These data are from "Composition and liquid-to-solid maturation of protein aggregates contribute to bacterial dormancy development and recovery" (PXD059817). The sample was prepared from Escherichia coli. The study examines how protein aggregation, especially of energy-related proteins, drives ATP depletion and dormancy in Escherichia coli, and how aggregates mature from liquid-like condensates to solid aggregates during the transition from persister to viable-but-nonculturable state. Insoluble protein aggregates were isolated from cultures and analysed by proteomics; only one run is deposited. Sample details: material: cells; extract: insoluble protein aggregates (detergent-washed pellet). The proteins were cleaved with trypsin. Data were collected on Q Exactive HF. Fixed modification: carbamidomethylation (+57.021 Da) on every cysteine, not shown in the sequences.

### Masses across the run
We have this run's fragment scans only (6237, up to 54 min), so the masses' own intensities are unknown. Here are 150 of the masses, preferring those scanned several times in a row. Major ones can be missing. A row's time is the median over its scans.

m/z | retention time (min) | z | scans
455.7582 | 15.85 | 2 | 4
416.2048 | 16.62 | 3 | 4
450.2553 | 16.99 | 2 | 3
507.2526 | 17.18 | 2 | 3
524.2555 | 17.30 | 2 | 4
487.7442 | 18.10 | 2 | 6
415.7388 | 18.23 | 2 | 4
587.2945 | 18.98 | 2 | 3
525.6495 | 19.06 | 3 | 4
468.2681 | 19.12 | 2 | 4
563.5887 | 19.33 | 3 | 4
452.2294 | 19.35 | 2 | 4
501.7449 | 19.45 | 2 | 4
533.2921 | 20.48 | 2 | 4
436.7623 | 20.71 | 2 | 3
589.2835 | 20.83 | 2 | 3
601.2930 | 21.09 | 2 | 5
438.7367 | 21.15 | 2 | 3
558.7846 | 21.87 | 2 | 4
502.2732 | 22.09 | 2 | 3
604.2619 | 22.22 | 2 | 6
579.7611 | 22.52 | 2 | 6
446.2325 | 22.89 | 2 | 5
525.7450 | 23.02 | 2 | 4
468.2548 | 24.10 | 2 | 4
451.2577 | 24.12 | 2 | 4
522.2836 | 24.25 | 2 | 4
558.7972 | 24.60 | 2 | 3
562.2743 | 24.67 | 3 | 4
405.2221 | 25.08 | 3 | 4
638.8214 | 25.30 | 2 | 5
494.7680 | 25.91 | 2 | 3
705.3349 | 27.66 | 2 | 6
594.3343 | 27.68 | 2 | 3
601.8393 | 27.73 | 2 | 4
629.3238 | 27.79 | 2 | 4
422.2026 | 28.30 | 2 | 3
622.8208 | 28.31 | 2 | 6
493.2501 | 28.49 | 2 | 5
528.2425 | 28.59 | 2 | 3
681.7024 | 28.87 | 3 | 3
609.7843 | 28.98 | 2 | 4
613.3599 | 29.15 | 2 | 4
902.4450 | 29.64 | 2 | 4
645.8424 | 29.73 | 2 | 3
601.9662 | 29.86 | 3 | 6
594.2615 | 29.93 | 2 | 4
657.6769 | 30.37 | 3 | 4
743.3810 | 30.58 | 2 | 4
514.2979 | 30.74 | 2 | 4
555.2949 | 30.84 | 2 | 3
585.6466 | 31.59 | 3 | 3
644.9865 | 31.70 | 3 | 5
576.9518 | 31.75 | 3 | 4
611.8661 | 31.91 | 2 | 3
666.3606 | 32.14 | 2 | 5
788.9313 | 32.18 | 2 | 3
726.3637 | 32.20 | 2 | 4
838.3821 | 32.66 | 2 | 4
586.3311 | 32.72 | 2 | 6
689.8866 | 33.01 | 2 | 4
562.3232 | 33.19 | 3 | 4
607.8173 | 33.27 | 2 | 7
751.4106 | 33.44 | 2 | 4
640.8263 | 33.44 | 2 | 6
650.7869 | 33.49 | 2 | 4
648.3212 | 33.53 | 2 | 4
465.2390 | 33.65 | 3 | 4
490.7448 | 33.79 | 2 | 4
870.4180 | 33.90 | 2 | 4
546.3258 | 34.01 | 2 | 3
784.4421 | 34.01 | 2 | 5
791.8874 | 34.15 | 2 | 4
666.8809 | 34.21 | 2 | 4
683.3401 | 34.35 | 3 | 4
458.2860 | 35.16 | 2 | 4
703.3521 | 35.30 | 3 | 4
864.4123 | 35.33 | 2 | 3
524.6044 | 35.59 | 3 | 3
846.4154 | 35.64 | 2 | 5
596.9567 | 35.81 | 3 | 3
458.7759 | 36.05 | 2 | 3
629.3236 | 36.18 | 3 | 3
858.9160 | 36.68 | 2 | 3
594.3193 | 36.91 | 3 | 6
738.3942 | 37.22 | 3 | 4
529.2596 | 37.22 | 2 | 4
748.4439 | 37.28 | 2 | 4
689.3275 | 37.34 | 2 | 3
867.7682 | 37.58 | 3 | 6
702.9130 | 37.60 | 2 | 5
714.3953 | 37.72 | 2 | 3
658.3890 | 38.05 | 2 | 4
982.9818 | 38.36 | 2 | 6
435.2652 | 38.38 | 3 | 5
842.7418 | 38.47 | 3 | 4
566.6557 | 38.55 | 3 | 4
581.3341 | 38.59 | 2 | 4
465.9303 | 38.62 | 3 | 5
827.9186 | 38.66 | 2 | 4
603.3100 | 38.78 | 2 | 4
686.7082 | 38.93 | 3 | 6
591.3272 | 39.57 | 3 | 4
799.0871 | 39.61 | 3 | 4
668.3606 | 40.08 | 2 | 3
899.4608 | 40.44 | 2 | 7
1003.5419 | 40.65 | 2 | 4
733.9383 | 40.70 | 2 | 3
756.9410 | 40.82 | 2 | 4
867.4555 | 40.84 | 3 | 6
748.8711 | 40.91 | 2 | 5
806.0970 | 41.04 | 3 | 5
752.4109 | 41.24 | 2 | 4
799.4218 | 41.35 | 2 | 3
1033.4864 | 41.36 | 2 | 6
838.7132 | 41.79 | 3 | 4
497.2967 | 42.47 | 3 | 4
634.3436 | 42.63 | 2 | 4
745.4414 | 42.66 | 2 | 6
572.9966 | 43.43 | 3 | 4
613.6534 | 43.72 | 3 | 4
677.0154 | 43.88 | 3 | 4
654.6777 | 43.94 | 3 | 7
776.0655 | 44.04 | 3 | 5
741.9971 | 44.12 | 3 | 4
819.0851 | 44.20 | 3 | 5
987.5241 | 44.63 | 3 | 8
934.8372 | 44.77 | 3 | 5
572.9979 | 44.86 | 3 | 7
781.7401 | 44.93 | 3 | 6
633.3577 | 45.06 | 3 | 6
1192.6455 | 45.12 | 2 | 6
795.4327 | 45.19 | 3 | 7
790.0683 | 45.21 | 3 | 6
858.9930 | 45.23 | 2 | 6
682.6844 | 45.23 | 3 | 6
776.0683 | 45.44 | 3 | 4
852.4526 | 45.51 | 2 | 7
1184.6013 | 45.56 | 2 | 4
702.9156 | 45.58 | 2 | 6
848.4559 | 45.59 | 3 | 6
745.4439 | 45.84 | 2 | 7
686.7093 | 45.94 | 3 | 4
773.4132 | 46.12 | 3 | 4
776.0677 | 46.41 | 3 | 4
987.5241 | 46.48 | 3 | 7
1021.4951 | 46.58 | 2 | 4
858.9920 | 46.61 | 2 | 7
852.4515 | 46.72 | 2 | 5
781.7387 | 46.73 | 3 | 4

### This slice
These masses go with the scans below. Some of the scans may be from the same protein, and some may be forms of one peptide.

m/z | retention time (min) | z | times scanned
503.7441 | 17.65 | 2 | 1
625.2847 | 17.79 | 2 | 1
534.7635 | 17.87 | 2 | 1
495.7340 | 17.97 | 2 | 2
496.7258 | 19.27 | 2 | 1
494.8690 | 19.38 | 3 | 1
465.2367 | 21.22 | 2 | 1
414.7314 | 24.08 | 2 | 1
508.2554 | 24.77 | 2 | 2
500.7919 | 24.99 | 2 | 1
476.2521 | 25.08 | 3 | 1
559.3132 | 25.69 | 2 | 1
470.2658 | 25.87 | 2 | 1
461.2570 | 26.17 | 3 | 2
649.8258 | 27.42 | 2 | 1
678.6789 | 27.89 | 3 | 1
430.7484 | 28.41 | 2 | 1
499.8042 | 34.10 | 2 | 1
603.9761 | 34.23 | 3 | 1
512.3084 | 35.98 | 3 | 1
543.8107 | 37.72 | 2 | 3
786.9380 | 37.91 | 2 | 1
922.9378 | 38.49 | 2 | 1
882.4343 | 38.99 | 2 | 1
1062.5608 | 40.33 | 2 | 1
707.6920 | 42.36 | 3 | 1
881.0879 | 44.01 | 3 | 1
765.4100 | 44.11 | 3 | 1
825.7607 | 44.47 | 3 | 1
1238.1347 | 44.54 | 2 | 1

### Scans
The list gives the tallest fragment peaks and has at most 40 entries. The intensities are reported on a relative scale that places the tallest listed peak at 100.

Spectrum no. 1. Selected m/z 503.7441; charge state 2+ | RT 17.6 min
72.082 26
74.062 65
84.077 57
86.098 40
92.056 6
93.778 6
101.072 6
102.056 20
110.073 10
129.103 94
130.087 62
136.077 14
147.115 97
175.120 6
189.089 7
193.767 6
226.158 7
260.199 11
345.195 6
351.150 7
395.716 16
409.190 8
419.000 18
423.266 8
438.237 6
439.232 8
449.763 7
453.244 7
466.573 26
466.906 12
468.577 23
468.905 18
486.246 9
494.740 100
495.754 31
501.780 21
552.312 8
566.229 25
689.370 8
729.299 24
Fragment assignments:
- y1 +K, 147.12
- y2 +L, 260.20
- y3 +Y, 423.27
- y4 +E, 552.31
- y5 +H, 689.37
- y5(2+), 345.20
- y6(2+) +T, 395.72
- y7(2+) +S, 439.23
- y1-H2O, 129.10
- y1-NH3, 130.09
- b5-H2O, 566.23
- b6-H2O, 729.30
- a1, 102.06
- a2, 189.09
- parent-H2O(2+), 494.74
- imm T, 74.06
- imm L/I, 86.10
- imm H, 110.07
- imm Y, 136.08
Best hit: ESTHEYLK
Chance of being right: 99%
Close rivals: none in contention

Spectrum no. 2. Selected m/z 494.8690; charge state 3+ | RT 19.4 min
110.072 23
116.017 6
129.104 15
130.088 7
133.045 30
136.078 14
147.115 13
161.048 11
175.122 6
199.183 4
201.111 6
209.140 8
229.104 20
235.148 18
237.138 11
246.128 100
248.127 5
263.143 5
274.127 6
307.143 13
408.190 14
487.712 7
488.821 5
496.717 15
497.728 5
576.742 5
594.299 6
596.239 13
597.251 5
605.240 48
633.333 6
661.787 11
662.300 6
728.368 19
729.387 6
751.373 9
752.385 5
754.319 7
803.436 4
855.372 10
Fragment assignments:
- y1 +K, 147.12
- y2 +C, 307.14
- y3 +T, 408.19
- y5 +SV, 594.30
- y6 +C, 754.32
- y7 +T, 855.37
- y8(2+) +H, 496.72
- y9(2+) +C, 576.74
- y10(2+) +G, 605.24
- y11(2+) +I, 661.79
- b2 +CI, 274.13
- y1-H2O, 129.10
- y1-NH3, 130.09
- y8-H2O(2+), 487.71
- y10-H2O(2+), 596.24
- a1, 133.05
- a2, 246.13
- imm H, 110.07
Best hit: CIGCHTCSVTCK
Chance of being right: 99%
Close rivals: none in contention

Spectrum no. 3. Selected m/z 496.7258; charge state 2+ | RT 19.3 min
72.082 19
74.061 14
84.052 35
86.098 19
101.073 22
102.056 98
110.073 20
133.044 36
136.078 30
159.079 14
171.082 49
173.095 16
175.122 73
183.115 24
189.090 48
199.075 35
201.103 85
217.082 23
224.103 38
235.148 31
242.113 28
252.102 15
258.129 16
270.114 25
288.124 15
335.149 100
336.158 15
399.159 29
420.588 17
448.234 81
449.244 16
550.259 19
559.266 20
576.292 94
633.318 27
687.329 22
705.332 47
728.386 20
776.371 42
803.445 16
Fragment assignments:
- y1 +R, 175.12
- y2 +C, 335.15
- y3 +I, 448.23
- y4 +Q, 576.29
- y5 +E, 705.33
- y6 +A, 776.37
- b2 +ES, 217.08
- y4-NH3, 559.27
- y5-H2O, 687.33
- b2-H2O, 199.08
- a1, 102.06
- a2, 189.09
- imm L/I, 86.10
- imm C(cam), 133.04
Best hit: ESAEQICR
Chance of being right: 99%
Close rivals: none in contention

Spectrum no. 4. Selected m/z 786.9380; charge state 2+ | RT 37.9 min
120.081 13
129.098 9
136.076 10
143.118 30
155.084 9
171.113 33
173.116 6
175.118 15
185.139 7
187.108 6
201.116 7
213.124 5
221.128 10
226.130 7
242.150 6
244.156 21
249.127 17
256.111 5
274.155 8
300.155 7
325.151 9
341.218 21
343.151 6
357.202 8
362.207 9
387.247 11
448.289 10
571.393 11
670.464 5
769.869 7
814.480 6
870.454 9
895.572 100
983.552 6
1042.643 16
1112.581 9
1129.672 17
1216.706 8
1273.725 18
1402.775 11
Fragment assignments:
- y1 +R, 175.12
- y5, 571.39
- y6 +V, 670.46
- y8 +PQ, 895.57
- y8(2+), 448.29
- y9 +F, 1042.64
- y10 +S, 1129.67
- y11 +S, 1216.71
- y12 +G, 1273.73
- y13 +E, 1402.78
- b2 +AV, 171.11
- b3 +E, 300.16
- a2, 143.12
- imm F, 120.08
Best hit: AVEGSSFPQVALLVR
Chance of being right: 99%
Close rivals: none in contention

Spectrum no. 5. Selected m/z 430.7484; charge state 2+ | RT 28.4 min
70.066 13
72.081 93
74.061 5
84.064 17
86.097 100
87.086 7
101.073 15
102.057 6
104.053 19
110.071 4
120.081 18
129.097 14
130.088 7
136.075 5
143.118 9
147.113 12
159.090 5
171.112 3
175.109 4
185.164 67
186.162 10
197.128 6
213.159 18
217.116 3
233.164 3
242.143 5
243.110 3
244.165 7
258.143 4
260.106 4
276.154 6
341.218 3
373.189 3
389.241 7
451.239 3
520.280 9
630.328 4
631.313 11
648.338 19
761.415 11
Fragment assignments:
- y1 +K, 147.11
- y2 +E, 276.15
- y3 +L, 389.24
- y4 +M, 520.28
- y5 +Q, 648.34
- y6 +L, 761.42
- b2 +VL, 213.16
- b3 +Q, 341.22
- y1-NH3, 130.09
- y2-H2O, 258.14
- y5-H2O, 630.33
- y5-NH3, 631.31
- a2, 185.16
- QM internal, 260.11
- LQM internal, 373.19
- imm V, 72.08
- imm L/I, 86.10
- imm M, 104.05
Best hit: VLQMLEK
Chance of being right: 99%
Close rivals: none in contention

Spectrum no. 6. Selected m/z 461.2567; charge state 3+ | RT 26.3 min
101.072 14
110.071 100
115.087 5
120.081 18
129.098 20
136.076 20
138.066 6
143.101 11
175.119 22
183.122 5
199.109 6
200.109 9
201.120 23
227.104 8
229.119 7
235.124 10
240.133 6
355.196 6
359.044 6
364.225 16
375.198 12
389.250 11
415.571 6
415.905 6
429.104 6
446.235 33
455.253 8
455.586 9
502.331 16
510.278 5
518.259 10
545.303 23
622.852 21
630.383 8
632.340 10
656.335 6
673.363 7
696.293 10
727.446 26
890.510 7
Fragment assignments:
- y1 +R, 175.12
- y3 +TI, 389.25
- y4 +L, 502.33
- y5 +Q, 630.38
- y6 +P, 727.45
- y6(2+), 364.23
- y7 +Y, 890.51
- y10(2+) +PEK, 622.85
- y10(3+), 415.57
- parent-H2O(3+), 455.25
- parent-NH3(3+), 455.59
- PE-CO internal, 199.11
- PE internal, 227.10
- PEK internal, 355.20
- PEKY internal, 518.26
- imm Q, 101.07
- imm H, 110.07
- imm Y, 136.08
- y10(3+) 13C, 415.91
Best hit: HPEKYPQLTIR
Chance of being right: 99%
Close rivals: none in contention

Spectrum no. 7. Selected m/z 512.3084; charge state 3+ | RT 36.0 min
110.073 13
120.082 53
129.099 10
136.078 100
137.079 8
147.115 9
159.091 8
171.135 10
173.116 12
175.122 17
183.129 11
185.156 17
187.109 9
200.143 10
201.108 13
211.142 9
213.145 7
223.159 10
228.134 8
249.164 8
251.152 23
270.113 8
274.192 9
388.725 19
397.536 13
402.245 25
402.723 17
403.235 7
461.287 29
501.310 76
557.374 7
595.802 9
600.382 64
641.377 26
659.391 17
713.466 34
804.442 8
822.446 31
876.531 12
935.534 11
Fragment assignments:
- y1 +R, 175.12
- y2 +V, 274.19
- y3 +Q, 402.25
- y4 +V, 501.31
- y5 +V, 600.38
- y6 +L, 713.47
- y7 +Y, 876.53
- b2 +HL, 251.15
- b4 +PL, 461.29
- b6 +PT, 659.39
- b7 +Y, 822.45
- b8 +L, 935.53
- b6-H2O, 641.38
- b7-H2O, 804.44
- b7-H2O(2+), 402.72
- a2, 223.16
- LP internal, 211.14
- VQ internal, 228.13
- imm H, 110.07
- imm Y, 136.08
- imm Y 13C, 137.08
Best hit: HLPLPTYLVVQVR
Chance of being right: 99%
Close rivals: none in contention

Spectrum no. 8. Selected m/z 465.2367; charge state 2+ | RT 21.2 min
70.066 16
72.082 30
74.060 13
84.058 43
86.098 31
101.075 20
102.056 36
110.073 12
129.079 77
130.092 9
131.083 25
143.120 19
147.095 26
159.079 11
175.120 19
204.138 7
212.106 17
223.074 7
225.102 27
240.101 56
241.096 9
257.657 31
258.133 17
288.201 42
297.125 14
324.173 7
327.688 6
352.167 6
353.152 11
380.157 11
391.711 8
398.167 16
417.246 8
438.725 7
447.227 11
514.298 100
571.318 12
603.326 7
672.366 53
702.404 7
Fragment assignments:
- y1 +R, 175.12
- y2 +I, 288.20
- y3 +E, 417.25
- y4 +P, 514.30
- y4(2+), 257.66
- y6 +GT, 672.37
- y6-H2O(2+), 327.69
- y7-H2O(2+), 391.71
- b2-H2O, 240.10
- b3-H2O, 297.13
- b4-H2O, 398.17
- a1, 102.06
- imm P, 70.07
- imm T, 74.06
- imm L/I, 86.10
Best hit: EQGTPEIR
Chance of being right: 99%
Close rivals: none in contention

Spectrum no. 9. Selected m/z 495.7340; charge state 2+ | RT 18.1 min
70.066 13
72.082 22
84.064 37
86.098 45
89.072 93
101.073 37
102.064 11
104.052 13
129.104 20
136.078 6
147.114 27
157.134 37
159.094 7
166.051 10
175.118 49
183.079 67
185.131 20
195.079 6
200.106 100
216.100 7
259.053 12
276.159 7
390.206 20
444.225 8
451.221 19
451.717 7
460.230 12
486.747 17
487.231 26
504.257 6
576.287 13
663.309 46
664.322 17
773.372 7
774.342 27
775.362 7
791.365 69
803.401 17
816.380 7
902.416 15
Fragment assignments:
- y1 +K, 147.11
- y2 +E, 276.16
- y3 +N, 390.21
- y4 +W, 576.29
- y5 +S, 663.31
- y6 +Q, 791.37
- y7(2+) +Q, 460.23
- b2 +AQ, 200.11
- y1-H2O, 129.10
- y6-H2O, 773.37
- y6-NH3, 774.34
- y7-NH3, 902.42
- y7-H2O(2+), 451.22
- y7-NH3(2+), 451.72
- b2-NH3, 183.08
- parent-H2O(2+), 486.75
- parent-NH3(2+), 487.23
- QS internal, 216.10
- imm Q, 101.07
- imm W, 159.09
Best hit: AQQSWNEK
Chance of being right: 99%
Close rivals: none in contention

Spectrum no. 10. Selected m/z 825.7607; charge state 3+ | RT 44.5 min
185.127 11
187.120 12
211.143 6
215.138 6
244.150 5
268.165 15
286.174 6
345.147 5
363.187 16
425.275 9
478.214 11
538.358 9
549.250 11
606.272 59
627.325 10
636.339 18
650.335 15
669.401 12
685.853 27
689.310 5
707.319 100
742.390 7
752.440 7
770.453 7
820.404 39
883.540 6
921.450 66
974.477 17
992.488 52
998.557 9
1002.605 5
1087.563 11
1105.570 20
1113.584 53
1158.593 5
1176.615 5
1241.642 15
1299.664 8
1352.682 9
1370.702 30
Fragment assignments:
- y3 +SEK, 363.19
- y4 +D, 478.21
- y5 +A, 549.25
- y6 +G, 606.27
- y7 +T, 707.32
- y8 +I, 820.40
- y9 +T, 921.45
- y10 +A, 992.49
- y11 +L, 1105.57
- y12 +A, 1176.62
- b2 +LP, 211.14
- b4 +LT, 425.28
- b5 +L, 538.36
- b6 +M, 669.40
- b7 +T, 770.45
- b9 +LD, 998.56
- b10 +D, 1113.58
- b11 +W, 1299.66
- b12 +A, 1370.70
- y7-H2O, 689.31
- y10-H2O, 974.48
- y11-H2O, 1087.56
- y12-H2O, 1158.59
- b7-H2O, 752.44
- b12-H2O, 1352.68
- AL internal, 185.13
- LT internal, 215.14
- LAT-H2O internal, 268.17
- LAT internal, 286.17
Best hit: LPLTLMTLDDWALATITGADSEK
Chance of being right: 98%
Close rivals: none in contention

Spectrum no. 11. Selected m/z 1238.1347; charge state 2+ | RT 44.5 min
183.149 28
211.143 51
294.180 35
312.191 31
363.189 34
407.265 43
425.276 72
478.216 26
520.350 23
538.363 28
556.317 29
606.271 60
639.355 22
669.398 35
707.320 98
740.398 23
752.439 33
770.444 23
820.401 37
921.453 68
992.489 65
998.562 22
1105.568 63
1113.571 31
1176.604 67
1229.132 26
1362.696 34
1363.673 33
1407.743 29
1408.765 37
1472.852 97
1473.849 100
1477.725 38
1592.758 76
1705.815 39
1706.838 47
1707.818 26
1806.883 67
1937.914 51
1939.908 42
Same neutral mass as scan 10, in a different charge state and at about the same time. The peaks in common include scan 10's y4, y6, y7, y8, y9, y10, y11 and y12.
Fragment assignments:
- y3 +SEK, 363.19
- y4 +D, 478.22
- y6 +GA, 606.27
- y7 +T, 707.32
- y8 +I, 820.40
- y9 +T, 921.45
- y10 +A, 992.49
- y11 +L, 1105.57
- y12 +A, 1176.60
- y13 +W, 1362.70
- y14 +D, 1477.73
- y15 +D, 1592.76
- y16 +L, 1705.82
- y17 +T, 1806.88
- y18 +M, 1937.91
- b2 +LP, 211.14
- b4 +LT, 425.28
- b5 +L, 538.36
- b6 +M, 669.40
- b7 +T, 770.44
- b9 +LD, 998.56
- b10 +D, 1113.57
- b4-H2O, 407.27
- b5-H2O, 520.35
- b7-H2O, 752.44
- a2, 183.15
- parent-H2O(2+), 1229.13
- PLT-H2O internal, 294.18
- PLT internal, 312.19
- PLTLM internal, 556.32
Best hit: LPLTLMTLDDWALATITGADSEK
Chance of being right: 98%
Close rivals: none in contention

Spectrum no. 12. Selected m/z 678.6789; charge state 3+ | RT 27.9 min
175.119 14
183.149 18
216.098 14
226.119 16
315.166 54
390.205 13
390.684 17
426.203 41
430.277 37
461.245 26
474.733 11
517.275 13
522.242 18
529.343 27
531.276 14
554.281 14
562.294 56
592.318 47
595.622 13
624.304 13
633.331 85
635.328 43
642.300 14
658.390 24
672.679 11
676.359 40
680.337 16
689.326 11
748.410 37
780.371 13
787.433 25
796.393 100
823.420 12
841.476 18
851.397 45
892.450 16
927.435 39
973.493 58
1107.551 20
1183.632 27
Fragment assignments:
- y1 +R, 175.12
- y4 +ALA, 430.28
- y5 +V, 529.34
- y6 +E, 658.39
- y7 +E, 787.43
- y9 +GE, 973.49
- y11 +PL, 1183.63
- y11(2+), 592.32
- b8, 780.37
- b8(2+), 390.68
- b9 +A, 851.40
- b9(2+), 426.20
- b10(2+) +P, 474.73
- b11(2+) +L, 531.28
- b13(2+) +GE, 624.30
- parent-H2O(3+), 672.68
- GAP internal, 226.12
- GKE internal, 315.17
Best hit: AGKEEAHGAPLGEEEVALAR
Chance of being right: 90%
Close rivals: none in contention
Likely co-fragmented peptide: AANHQIIGSSQMYATAQSR, 3+, precursor 678.66. Ions: y4 461.25, b5 522.24, y5 562.29, y6 633.33, b6 635.33, b7 748.41, y7 796.39, y8 927.44, b11 1107.55

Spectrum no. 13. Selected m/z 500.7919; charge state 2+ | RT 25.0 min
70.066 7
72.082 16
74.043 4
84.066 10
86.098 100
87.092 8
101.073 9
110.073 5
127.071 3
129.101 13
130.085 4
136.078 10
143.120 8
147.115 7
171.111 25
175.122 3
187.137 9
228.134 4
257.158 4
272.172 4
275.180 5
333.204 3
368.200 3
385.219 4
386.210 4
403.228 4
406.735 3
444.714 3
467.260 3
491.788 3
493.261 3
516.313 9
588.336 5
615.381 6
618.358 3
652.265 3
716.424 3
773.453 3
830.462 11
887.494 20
Fragment assignments:
- y1 +K, 147.12
- y3 +QQ, 403.23
- y4 +L, 516.31
- y5 +V, 615.38
- y6 +T, 716.42
- y7 +G, 773.45
- y8 +G, 830.46
- y9 +G, 887.49
- b2 +LG, 171.11
- b3 +G, 228.13
- b5 +GT, 386.21
- y1-H2O, 129.10
- y1-NH3, 130.09
- y2-H2O, 257.16
- y3-H2O, 385.22
- y8-H2O(2+), 406.74
- b5-H2O, 368.20
- b6-H2O, 467.26
- a2, 143.12
- parent-H2O(2+), 491.79
- imm V, 72.08
- imm L/I, 86.10
Best hit: LGGGTVLQQK
Chance of being right: 99%
Close rivals: none in contention

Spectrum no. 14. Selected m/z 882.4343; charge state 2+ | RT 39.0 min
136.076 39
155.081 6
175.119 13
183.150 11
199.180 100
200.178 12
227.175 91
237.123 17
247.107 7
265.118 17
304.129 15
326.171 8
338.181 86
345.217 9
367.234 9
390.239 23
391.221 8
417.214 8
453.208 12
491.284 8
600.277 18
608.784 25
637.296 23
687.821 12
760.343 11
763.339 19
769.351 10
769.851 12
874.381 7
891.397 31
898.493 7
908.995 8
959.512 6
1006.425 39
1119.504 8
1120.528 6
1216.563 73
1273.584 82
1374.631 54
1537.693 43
Fragment assignments:
- y1 +R, 175.12
- y2 +Y, 338.18
- y3 +D, 453.21
- y4 +F, 600.28
- y5 +Y, 763.34
- y6 +Q, 891.40
- y7 +D, 1006.43
- y8 +I, 1119.50
- y9 +P, 1216.56
- y9(2+), 608.78
- y10 +G, 1273.58
- y10(2+), 637.30
- y11 +T, 1374.63
- y11(2+), 687.82
- y12 +Y, 1537.69
- y12(2+), 769.35
- b2 +II, 227.18
- b3 +Y, 390.24
- b4 +T, 491.28
- y12-H2O(2+), 760.34
- a2, 199.18
- GP internal, 155.08
- YT-CO internal, 237.12
- YT-H2O internal, 247.11
- YT internal, 265.12
- PID internal, 326.17
- imm Y, 136.08
- y12(2+) 13C, 769.85
Best hit: IIYTGPIDQYFDYR
Chance of being right: 99%
Close rivals: none in contention

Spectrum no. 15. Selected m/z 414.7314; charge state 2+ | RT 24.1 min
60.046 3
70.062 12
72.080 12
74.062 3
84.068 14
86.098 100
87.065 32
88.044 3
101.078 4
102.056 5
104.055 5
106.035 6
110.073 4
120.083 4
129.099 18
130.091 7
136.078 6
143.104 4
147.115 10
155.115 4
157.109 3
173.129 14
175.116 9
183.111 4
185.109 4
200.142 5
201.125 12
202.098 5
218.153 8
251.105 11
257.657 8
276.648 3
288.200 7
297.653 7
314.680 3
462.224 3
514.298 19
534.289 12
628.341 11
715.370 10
Fragment assignments:
- y1 +R, 175.12
- y2 +L, 288.20
- y4 +PE, 514.30
- y4(2+), 257.66
- y5 +N, 628.34
- y5(2+), 314.68
- y6 +S, 715.37
- b2 +LS, 201.13
- y1-H2O, 157.11
- b2-H2O, 183.11
- a2, 173.13
- imm L/I, 86.10
- imm E, 102.06
Best hit: LSNPELR
Chance of being right: 95%
Close rivals: none in contention

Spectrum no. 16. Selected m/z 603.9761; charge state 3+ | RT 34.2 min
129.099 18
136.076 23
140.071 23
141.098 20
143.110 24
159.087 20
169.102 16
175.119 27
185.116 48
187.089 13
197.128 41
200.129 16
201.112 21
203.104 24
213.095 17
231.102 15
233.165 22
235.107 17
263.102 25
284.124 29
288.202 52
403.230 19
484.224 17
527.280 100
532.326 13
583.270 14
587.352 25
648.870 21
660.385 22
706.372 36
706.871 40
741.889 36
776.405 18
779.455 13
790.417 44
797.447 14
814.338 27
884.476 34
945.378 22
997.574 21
Fragment assignments:
- y1 +R, 175.12
- y2 +L, 288.20
- y4 +LM, 532.33
- y5 +Q, 660.39
- y6 +H, 797.45
- y7 +S, 884.48
- y12(2+), 706.37
- y13(2+) +A, 741.89
- y14(2+) +P, 790.42
- y14(3+), 527.28
- a2, 203.10
- PAD internal, 284.12
- PADAEV internal, 583.27
- y12(2+) 13C, 706.87
Best hit: ETPADAEVISHQLMLR
Chance of being right: 99%
Close rivals: none in contention

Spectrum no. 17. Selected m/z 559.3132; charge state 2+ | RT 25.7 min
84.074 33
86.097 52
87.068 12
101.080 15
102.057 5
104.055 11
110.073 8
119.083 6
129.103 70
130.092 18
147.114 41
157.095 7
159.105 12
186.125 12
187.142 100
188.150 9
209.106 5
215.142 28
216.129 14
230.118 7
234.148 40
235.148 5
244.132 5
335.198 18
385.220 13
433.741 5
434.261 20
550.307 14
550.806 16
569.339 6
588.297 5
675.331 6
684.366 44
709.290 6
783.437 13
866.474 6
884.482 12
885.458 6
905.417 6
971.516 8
Fragment assignments:
- y1 +K, 147.11
- y2 +S, 234.15
- y3 +T, 335.20
- y4 +V, 434.26
- b3 +RID, 385.22
- b5 +AI, 569.34
- b6 +D, 684.37
- b7 +V, 783.44
- b8 +T, 884.48
- b9 +S, 971.52
- y1-H2O, 129.10
- b8-H2O, 866.47
- b8-H2O(2+), 433.74
- parent-H2O(2+), 550.31
- parent-NH3(2+), 550.81
- imm L/I, 86.10
Best hit: RIDAIDVTSK
Chance of being right: 99%
Close rivals: none in contention

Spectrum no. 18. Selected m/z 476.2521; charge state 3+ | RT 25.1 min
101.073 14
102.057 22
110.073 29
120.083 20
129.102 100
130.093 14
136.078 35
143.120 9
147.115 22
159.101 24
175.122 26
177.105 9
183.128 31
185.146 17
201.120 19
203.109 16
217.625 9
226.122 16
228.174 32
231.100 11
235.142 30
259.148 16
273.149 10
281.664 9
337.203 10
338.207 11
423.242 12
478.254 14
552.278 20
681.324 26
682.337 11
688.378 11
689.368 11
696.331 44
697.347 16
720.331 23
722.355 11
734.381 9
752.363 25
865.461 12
Fragment assignments:
- y1 +R, 175.12
- y3 +FT, 423.24
- y4 +E, 552.28
- y5 +E, 681.32
- y6 +A, 752.36
- y7 +L, 865.46
- b3 +KAH, 337.20
- b4(2+) +P, 217.63
- b5(2+) +Q, 281.66
- b6(2+) +L, 338.21
- y2-NH3, 259.15
- b5-NH3(2+), 273.15
- imm Q, 101.07
- imm E, 102.06
- imm H, 110.07
- imm F, 120.08
Best hit: KAHPQLAEEFTR
Chance of being right: 99%
Close rivals: none in contention

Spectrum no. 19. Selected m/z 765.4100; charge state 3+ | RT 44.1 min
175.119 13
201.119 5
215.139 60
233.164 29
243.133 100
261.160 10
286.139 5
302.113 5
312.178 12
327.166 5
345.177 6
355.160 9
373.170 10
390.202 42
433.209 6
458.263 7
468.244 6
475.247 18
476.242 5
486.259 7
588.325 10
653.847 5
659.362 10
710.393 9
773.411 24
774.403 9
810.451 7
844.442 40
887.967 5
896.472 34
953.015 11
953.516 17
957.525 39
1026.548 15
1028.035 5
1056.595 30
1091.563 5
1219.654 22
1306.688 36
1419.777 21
Fragment assignments:
- y1 +R, 175.12
- y2 +H, 312.18
- y4 +LY, 588.33
- y5 +A, 659.36
- y6 +N, 773.41
- y7 +A, 844.44
- y8 +I, 957.53
- y9 +V, 1056.60
- y10 +Y, 1219.65
- y11 +S, 1306.69
- y11(2+), 653.85
- y12 +L, 1419.78
- y12(2+), 710.39
- y14(2+) +SI, 810.45
- y16(2+) +GD, 896.47
- y17(2+) +L, 953.02
- y18(2+) +F, 1026.55
- b2 +LE, 243.13
- b3 +F, 390.20
- y16-NH3(2+), 887.97
- a2, 215.14
- FL-CO internal, 233.16
- FL internal, 261.16
- LGD internal, 286.14
- LGDS internal, 373.17
- FLGD internal, 433.21
- y17(2+) 13C, 953.52
Best hit: LEFLGDSILSYVIANALYHR
Chance of being right: 99%
Close rivals: none in contention

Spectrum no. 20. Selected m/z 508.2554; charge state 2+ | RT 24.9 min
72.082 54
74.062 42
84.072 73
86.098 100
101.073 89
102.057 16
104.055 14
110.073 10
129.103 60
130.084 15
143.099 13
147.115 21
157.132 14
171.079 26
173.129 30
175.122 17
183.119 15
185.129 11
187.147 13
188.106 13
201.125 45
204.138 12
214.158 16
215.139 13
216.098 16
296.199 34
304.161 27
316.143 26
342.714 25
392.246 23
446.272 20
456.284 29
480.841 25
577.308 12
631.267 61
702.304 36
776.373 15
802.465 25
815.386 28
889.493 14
Fragment assignments:
- y1 +R, 175.12
- y2 +E, 304.16
- y5 +PDD, 631.27
- y6 +A, 702.30
- y7 +I, 815.39
- b2 +VT, 201.13
- b3-H2O, 296.20
- a2, 173.13
- imm V, 72.08
- imm L/I, 86.10
Best hit: VTIAPDDER
Chance of being right: 99%
Close rivals: none in contention

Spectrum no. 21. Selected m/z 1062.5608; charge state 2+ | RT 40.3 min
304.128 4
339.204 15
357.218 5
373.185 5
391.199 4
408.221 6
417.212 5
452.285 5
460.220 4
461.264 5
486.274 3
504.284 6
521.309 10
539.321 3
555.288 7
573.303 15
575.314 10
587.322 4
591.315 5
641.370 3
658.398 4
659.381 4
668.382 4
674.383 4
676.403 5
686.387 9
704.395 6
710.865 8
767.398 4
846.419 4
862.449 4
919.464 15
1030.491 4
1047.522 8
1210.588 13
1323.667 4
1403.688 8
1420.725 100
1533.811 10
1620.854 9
Fragment assignments:
- y4, 461.26
- y5 +N, 575.31
- y6 +V, 674.38
- y8 +GM, 862.45
- y9 +G, 919.46
- y10 +Q, 1047.52
- y11 +Y, 1210.59
- y12 +I, 1323.67
- y13 +P, 1420.73
- y13(2+), 710.87
- y14 +L, 1533.81
- y14(2+), 767.40
- y15 +S, 1620.85
- b4, 357.22
- b5 +F, 504.28
- b6 +S, 591.32
- b7 +L, 704.40
- y10-NH3, 1030.49
- y13-NH3, 1403.69
- b4-H2O, 339.20
- b5-H2O, 486.27
- b6-H2O, 573.30
- b7-H2O, 686.39
- a7, 676.40
Best hit: VGLSFSLPIYQGGMVNSQVK
Chance of being right: 99%
Close rivals: none in contention

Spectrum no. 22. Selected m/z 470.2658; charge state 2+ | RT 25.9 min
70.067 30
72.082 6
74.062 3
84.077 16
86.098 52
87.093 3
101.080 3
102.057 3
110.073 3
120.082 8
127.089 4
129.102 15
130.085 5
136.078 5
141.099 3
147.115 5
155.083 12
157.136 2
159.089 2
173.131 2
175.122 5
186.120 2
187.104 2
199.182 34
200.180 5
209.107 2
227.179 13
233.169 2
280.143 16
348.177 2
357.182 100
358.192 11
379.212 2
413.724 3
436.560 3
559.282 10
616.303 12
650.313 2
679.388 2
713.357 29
Fragment assignments:
- y5, 559.28
- y5(2+), 280.14
- y6 +G, 616.30
- y7 +P, 713.36
- y7(2+), 357.18
- y8(2+) +L, 413.72
- y7-H2O(2+), 348.18
- a2, 199.18
- PG internal, 155.08
- imm P, 70.07
- imm L/I, 86.10
Best hit: LLPGPTGER
Chance of being right: 99%
Close rivals: none in contention

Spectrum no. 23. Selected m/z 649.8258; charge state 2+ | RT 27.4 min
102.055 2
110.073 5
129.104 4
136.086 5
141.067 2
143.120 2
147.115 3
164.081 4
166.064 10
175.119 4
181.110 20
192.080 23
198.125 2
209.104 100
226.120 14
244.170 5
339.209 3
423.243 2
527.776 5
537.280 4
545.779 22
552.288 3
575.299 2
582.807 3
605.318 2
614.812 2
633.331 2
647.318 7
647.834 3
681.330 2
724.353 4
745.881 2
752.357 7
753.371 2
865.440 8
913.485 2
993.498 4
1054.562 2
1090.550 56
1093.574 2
Compared with scan 18, the neutral mass is about 128.10 Da lighter. Recurring here: that scan's y1, y5 and y6. Shifted by that mass: scan 18's b3 to 209.10 (b2 here).
Fragment assignments:
- y1 +R, 175.12
- y5, 681.33
- y6 +A, 752.36
- y7 +L, 865.44
- y8 +Q, 993.50
- y9 +P, 1090.55
- y9(2+), 545.78
- b2 +AH, 209.10
- a2, 181.11
- PQ-CO internal, 198.13
- PQ internal, 226.12
- imm E, 102.06
- imm H, 110.07
Best hit: AHPQLAEEFTR
Chance of being right: 99%
Close rivals: none in contention

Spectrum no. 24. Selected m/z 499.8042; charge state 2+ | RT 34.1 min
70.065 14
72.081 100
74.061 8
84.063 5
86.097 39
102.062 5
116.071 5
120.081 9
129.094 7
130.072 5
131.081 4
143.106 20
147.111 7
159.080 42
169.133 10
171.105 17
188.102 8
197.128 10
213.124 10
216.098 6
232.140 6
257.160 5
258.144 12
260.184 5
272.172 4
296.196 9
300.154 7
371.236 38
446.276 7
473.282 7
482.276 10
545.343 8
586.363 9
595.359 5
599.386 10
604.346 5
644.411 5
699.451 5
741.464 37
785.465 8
Fragment assignments:
- y1 +K, 147.11
- y3 +WI, 446.28
- y4 +V, 545.34
- y5 +V, 644.41
- y6 +P, 741.46
- y6(2+), 371.24
- b3 +TGV, 258.14
- a1, 74.06
- a2, 131.08
- VP-CO internal, 169.13
- VP internal, 197.13
- VPV internal, 296.20
- PVVW internal, 482.28
- PVVWI internal, 595.36
- imm P, 70.07
- imm V, 72.08
- imm L/I, 86.10
Best hit: TGVPVVWIK
Chance of being right: 80%
Close rivals: something else (20%)

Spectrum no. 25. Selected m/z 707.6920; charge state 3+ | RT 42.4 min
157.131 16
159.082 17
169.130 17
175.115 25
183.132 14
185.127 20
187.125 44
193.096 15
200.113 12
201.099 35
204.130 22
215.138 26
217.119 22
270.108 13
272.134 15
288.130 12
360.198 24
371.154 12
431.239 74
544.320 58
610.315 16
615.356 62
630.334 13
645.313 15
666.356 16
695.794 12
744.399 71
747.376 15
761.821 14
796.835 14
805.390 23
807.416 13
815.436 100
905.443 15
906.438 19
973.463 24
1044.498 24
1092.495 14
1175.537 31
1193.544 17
Fragment assignments:
- y3 +NAR, 360.20
- y4 +A, 431.24
- y5 +L, 544.32
- y6 +A, 615.36
- y7 +E, 744.40
- y8 +A, 815.44
- b7, 805.39
- b8 +T, 906.44
- b10 +GE, 1092.50
- b11 +T, 1193.54
- b11-H2O, 1175.54
- IA internal, 185.13
- TI internal, 215.14
Best hit: LMGEQFVTGETIAEALANAR
Chance of being right: 99%
Close rivals: none in contention

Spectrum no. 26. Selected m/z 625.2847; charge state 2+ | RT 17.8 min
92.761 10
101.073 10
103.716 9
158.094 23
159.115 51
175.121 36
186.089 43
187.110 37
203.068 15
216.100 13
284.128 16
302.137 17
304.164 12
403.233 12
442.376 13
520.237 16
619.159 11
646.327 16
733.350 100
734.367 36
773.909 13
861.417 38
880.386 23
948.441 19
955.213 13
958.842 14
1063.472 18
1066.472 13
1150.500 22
Fragment assignments:
- y1 +R, 175.12
- y2 +E, 304.16
- y3 +V, 403.23
- y5 +DQ, 646.33
- y6 +S, 733.35
- y7 +Q, 861.42
- y8 +S, 948.44
- y9 +D, 1063.47
- y10 +S, 1150.50
- b2 +VS, 187.11
- b3 +D, 302.14
- y1-NH3, 158.09
- b3-H2O, 284.13
- a2, 159.12
- SD internal, 203.07
- SQ internal, 216.10
- imm Q, 101.07
Best hit: VSDSQSDQVER
Chance of being right: 99%
Close rivals: none in contention

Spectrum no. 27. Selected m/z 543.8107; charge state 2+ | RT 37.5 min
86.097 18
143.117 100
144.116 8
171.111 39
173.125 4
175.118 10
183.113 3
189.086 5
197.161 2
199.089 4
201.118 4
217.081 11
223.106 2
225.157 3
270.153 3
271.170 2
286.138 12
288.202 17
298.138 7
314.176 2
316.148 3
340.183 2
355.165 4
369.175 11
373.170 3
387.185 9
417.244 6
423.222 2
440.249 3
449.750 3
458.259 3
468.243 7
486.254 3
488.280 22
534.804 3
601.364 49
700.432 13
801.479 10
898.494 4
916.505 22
Fragment assignments:
- y1 +R, 175.12
- y2 +L, 288.20
- y3 +E, 417.24
- y4 +A, 488.28
- y5 +L, 601.36
- y6 +V, 700.43
- y7 +T, 801.48
- y8 +D, 916.51
- b2 +GI, 171.11
- b3 +D, 286.14
- b4 +T, 387.19
- b5 +V, 486.25
- y8-H2O, 898.49
- y8-H2O(2+), 449.75
- b4-H2O, 369.18
- b5-H2O, 468.24
- a2, 143.12
- a5, 458.26
- parent-H2O(2+), 534.80
- DT-CO internal, 189.09
- DT internal, 217.08
- DTV-H2O internal, 298.14
- DTV internal, 316.15
- imm L/I, 86.10
Best hit: GIDTVLAELR
Chance of being right: 99%
Close rivals: none in contention

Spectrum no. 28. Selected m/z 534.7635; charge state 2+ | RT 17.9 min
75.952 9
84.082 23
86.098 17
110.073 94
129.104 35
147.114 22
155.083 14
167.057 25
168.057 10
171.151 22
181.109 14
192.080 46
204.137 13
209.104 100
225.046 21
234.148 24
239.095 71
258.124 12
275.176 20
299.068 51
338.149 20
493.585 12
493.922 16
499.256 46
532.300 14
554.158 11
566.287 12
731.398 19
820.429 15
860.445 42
Fragment assignments:
- y1 +K, 147.11
- y2 +G, 204.14
- y3 +A, 275.18
- y5 +WA, 532.30
- y7 +AQ, 731.40
- y8 +E, 860.45
- y9(2+) +H, 499.26
- b2 +AH, 209.10
- b3 +E, 338.15
- y1-H2O, 129.10
- a2, 181.11
- imm K-NH3, 84.08
- imm H, 110.07
Best hit: AHEAQWAAGK
Chance of being right: 99%
Close rivals: none in contention

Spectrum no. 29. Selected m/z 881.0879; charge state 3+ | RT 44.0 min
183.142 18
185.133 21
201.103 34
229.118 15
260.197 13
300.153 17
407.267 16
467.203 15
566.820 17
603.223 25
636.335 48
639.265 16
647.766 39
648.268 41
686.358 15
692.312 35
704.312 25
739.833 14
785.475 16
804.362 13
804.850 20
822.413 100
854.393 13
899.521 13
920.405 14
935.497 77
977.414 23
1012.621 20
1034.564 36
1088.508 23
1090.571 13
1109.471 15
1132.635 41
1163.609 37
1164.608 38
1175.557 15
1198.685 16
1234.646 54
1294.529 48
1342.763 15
Fragment assignments:
- y2 +LK, 260.20
- y3 +F, 407.27
- y5 +ND, 636.34
- y6 +W, 822.41
- y7 +L, 935.50
- y8 +V, 1034.56
- y9 +E, 1163.61
- y10 +A, 1234.65
- b5, 467.20
- b8 +PGA, 692.31
- b10 +PM, 920.41
- b14, 1294.53
- b14(2+), 647.77
- b15(2+) +I, 704.31
- b16(2+) +A, 739.83
- DI internal, 229.12
- ADI internal, 300.15
- PMGMAD internal, 603.22
- b14(2+) 13C, 648.27
- y9 13C, 1164.61
Best hit: ANSGHPGAPMGMADIAEVLWNDFLK
Chance of being right: 99%
Close rivals: none in contention

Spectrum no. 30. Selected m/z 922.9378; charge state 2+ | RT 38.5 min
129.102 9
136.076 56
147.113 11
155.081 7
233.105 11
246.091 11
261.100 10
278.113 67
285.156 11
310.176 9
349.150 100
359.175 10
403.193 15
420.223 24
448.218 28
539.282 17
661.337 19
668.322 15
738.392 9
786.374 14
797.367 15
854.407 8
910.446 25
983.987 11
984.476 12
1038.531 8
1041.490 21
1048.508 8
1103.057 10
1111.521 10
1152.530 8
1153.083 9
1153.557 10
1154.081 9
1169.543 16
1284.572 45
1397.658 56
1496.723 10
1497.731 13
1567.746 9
Fragment assignments:
- y1 +K, 147.11
- y2 +Y, 310.18
- y5 +GTA, 539.28
- y6 +E, 668.32
- y7 +E, 797.37
- y8 +L, 910.45
- y9 +M, 1041.49
- y10 +Q, 1169.54
- y11 +D, 1284.57
- y12 +I, 1397.66
- y13 +V, 1496.72
- b2 +YN, 278.11
- b3 +A, 349.15
- b4 +V, 448.22
- b9, 1048.51
- y1-H2O, 129.10
- y10-NH3, 1152.53
- b7-H2O, 786.37
- a4, 420.22
- NAV internal, 285.16
- imm Y, 136.08
- y13 13C, 1497.73
Best hit: YNAVIDQMLEEGTAYK
Chance of being right: 99%
Close rivals: none in contention

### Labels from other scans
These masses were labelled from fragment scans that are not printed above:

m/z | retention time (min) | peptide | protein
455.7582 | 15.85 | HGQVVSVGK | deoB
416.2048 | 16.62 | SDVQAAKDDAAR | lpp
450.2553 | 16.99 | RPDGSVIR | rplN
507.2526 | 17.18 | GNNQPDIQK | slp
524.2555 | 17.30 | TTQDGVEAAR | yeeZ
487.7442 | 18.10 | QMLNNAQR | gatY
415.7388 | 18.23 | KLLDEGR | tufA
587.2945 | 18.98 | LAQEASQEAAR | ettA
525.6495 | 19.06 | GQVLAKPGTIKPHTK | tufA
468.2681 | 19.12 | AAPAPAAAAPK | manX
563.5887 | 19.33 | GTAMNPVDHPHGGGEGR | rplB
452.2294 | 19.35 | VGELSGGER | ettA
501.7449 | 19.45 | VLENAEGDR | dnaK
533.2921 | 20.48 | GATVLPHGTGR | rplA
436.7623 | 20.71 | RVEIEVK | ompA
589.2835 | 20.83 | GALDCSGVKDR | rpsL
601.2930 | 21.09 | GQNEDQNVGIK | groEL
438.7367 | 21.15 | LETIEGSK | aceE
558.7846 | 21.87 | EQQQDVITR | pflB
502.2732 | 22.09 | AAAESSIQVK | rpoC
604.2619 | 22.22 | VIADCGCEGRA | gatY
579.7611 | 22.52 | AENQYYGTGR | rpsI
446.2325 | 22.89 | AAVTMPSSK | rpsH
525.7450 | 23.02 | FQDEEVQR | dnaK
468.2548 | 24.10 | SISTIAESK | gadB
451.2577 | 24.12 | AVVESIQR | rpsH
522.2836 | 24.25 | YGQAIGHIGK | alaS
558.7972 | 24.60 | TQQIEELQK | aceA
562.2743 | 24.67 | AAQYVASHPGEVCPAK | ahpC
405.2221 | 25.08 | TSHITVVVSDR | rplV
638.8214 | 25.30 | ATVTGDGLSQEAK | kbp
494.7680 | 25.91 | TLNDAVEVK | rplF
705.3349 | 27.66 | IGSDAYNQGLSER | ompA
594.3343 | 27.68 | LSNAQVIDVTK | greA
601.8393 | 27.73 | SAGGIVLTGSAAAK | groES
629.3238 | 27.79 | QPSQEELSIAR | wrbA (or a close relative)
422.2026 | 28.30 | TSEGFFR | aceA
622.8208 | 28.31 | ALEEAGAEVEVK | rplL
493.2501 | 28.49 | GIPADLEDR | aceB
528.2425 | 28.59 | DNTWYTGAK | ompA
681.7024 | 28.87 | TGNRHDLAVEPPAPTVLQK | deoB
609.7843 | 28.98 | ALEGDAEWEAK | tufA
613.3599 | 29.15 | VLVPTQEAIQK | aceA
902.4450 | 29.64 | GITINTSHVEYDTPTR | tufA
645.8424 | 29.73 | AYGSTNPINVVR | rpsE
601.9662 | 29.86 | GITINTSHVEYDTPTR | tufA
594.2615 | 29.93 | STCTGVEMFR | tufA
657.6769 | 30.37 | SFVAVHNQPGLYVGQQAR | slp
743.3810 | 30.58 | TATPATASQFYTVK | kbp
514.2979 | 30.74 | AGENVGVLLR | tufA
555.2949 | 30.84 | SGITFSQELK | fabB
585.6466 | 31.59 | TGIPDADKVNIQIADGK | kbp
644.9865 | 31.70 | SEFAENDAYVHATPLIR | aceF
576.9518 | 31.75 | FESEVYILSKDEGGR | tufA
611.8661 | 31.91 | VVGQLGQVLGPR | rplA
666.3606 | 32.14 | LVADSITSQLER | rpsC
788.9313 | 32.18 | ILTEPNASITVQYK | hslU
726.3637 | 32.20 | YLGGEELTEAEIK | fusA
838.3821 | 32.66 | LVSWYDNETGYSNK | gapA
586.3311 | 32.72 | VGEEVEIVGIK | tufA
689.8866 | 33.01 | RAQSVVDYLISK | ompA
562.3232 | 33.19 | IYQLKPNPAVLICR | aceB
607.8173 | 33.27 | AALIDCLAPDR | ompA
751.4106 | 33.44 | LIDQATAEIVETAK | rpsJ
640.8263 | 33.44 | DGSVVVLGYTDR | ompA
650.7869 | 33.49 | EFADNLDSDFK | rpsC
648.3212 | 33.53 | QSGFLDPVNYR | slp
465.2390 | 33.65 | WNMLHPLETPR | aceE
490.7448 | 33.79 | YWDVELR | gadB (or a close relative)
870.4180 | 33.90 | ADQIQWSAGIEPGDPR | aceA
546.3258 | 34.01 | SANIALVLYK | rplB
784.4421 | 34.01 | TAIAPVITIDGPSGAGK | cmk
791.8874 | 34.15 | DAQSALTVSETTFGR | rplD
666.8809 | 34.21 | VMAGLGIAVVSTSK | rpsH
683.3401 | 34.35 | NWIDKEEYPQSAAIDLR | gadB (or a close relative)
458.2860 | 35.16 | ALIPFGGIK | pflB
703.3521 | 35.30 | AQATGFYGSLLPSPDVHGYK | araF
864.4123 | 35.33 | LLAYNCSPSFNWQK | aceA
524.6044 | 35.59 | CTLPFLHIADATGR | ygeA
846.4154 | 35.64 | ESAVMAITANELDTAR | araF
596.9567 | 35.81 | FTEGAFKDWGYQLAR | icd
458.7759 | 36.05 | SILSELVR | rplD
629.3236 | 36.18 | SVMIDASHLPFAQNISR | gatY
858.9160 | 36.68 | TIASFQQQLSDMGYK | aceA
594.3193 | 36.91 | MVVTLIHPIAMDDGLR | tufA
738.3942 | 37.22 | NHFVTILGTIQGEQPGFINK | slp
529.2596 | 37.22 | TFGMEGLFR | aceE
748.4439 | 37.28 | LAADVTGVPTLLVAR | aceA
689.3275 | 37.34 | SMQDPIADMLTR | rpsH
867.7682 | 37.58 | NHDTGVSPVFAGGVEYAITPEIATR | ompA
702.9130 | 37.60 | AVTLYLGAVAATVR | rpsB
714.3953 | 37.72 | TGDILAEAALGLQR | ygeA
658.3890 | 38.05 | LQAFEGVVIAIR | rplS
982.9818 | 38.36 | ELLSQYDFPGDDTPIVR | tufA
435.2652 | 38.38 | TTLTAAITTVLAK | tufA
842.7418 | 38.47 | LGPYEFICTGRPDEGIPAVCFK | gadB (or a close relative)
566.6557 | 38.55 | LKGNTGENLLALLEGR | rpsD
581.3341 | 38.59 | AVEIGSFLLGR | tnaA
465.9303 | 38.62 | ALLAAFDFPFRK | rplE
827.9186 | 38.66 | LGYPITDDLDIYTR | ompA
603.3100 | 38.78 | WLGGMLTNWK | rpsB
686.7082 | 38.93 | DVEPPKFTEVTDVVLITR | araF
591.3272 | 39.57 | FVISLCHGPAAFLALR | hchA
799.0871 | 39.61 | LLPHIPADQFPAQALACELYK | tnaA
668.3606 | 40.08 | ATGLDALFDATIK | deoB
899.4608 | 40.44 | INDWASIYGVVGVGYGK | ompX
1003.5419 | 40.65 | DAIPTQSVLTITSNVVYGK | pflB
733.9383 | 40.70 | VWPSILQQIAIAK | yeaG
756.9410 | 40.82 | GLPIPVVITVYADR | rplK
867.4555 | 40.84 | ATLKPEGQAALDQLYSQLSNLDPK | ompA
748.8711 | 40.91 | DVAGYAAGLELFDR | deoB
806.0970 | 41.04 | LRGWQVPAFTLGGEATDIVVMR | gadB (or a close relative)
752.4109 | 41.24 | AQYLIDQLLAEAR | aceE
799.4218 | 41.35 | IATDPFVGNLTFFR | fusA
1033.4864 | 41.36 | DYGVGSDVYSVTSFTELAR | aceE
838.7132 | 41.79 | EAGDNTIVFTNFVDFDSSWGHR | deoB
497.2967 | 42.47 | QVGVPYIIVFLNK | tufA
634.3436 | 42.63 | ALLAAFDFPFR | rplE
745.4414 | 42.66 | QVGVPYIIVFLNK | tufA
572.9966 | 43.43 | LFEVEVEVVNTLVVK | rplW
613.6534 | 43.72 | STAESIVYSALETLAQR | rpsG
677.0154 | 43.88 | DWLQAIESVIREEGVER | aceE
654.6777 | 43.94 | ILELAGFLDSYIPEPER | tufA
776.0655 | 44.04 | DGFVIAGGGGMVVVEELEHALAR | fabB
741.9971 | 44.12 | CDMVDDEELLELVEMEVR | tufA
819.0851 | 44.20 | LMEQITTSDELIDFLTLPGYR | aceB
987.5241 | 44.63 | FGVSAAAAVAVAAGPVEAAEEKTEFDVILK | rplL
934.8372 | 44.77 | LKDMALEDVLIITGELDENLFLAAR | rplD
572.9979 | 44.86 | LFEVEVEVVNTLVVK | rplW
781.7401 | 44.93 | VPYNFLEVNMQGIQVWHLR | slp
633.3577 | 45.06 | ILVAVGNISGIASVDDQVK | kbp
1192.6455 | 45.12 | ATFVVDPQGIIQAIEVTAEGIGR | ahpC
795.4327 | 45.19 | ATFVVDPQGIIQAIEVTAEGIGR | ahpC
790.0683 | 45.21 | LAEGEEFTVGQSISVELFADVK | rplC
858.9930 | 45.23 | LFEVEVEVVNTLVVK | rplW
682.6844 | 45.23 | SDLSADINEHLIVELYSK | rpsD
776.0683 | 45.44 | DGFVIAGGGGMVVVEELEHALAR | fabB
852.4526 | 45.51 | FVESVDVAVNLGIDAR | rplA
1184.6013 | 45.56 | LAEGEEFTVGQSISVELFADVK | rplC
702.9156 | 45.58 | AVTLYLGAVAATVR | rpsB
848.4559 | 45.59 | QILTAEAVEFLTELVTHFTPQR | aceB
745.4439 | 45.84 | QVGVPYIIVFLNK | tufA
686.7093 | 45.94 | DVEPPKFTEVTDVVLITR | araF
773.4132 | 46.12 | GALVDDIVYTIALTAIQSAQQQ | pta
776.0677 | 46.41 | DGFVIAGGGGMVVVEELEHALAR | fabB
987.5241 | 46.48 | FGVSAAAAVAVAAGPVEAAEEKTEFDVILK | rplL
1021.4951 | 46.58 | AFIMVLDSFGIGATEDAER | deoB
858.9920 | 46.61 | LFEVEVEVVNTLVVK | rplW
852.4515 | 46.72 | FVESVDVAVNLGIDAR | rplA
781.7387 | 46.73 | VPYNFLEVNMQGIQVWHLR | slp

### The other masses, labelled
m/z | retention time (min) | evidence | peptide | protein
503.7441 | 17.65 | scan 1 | ESTHEYLK | acuI
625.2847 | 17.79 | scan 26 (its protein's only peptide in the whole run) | VSDSQSDQVER | ilvD (rests on one peptide)
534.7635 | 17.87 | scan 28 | AHEAQWAAGK | hyaB
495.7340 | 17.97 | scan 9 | AQQSWNEK | tktB
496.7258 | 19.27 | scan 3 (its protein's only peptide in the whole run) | ESAEQICR | rluB (rests on one peptide)
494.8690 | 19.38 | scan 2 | CIGCHTCSVTCK | narH (or a close relative)
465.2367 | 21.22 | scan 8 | EQGTPEIR | deoC
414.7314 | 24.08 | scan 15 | LSNPELR | tolC
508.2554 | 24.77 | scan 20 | VTIAPDDER | ygfZ
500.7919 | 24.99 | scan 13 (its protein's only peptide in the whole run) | LGGGTVLQQK | lpoA (rests on one peptide)
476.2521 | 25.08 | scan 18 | KAHPQLAEEFTR | tktB
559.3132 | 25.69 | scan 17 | RIDAIDVTSK | narH
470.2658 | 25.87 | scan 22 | LLPGPTGER | putA
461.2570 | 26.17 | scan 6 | HPEKYPQLTIR | grcA
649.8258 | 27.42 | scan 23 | AHPQLAEEFTR | tktB
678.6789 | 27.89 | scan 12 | AGKEEAHGAPLGEEEVALAR | tktB
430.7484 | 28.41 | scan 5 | VLQMLEK | htpG
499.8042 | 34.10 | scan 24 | TGVPVVWIK (uncertain) | -
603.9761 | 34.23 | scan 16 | ETPADAEVISHQLMLR | proS
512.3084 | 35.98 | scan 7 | HLPLPTYLVVQVR | rnc
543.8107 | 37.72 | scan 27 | GIDTVLAELR | rpmB
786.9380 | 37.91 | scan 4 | AVEGSSFPQVALLVR | proS
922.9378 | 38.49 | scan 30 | YNAVIDQMLEEGTAYK | gltX
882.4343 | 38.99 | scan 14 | IIYTGPIDQYFDYR | glf
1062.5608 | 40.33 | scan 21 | VGLSFSLPIYQGGMVNSQVK | tolC
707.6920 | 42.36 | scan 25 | LMGEQFVTGETIAEALANAR | putA
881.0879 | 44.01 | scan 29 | ANSGHPGAPMGMADIAEVLWNDFLK | tktB
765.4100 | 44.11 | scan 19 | LEFLGDSILSYVIANALYHR | rnc
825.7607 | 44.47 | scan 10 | LPLTLMTLDDWALATITGADSEK | ygfZ
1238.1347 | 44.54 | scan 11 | LPLTLMTLDDWALATITGADSEK | ygfZ

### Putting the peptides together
- Scans 2 and 17: 2 peptides of Respiratory nitrate reductase 1 beta chain (narH, P11349). These scans cover residues 16-27 and 498-507 of its 512 residues. 1 of the peptides could also come from a close relative.
- Scans 4 and 16: 2 peptides of Proline--tRNA ligase (proS, P16659). These scans cover residues 13-28 and 285-299 of its 572 residues.
- Scans 7 and 19: 2 peptides of Ribonuclease 3 (rnc, P0A7Y2). These scans cover residues 40-59 and 168-180 of its 226 residues.
- Scans 9, 12, 18, 23 and 29: 5 peptides of Transketolase 2 (tktB, P33570). These scans cover residues 21-45, 254-273, 302-309 and 315-326 of its 667 residues.
- Scans 10, 11 and 20: 2 peptides of tRNA-modifying protein YgfZ (ygfZ, P0ADE8). These scans cover residues 17-39 and 107-115 of its 326 residues.
- Scans 15 and 21: 2 peptides of Outer membrane protein TolC (tolC, P02930). These scans cover residues 34-40 and 306-325 of its 493 residues.
- Scans 22 and 25: 2 peptides of Bifunctional protein PutA (putA, P09546). These scans cover residues 254-273 and 1174-1182 of its 1320 residues.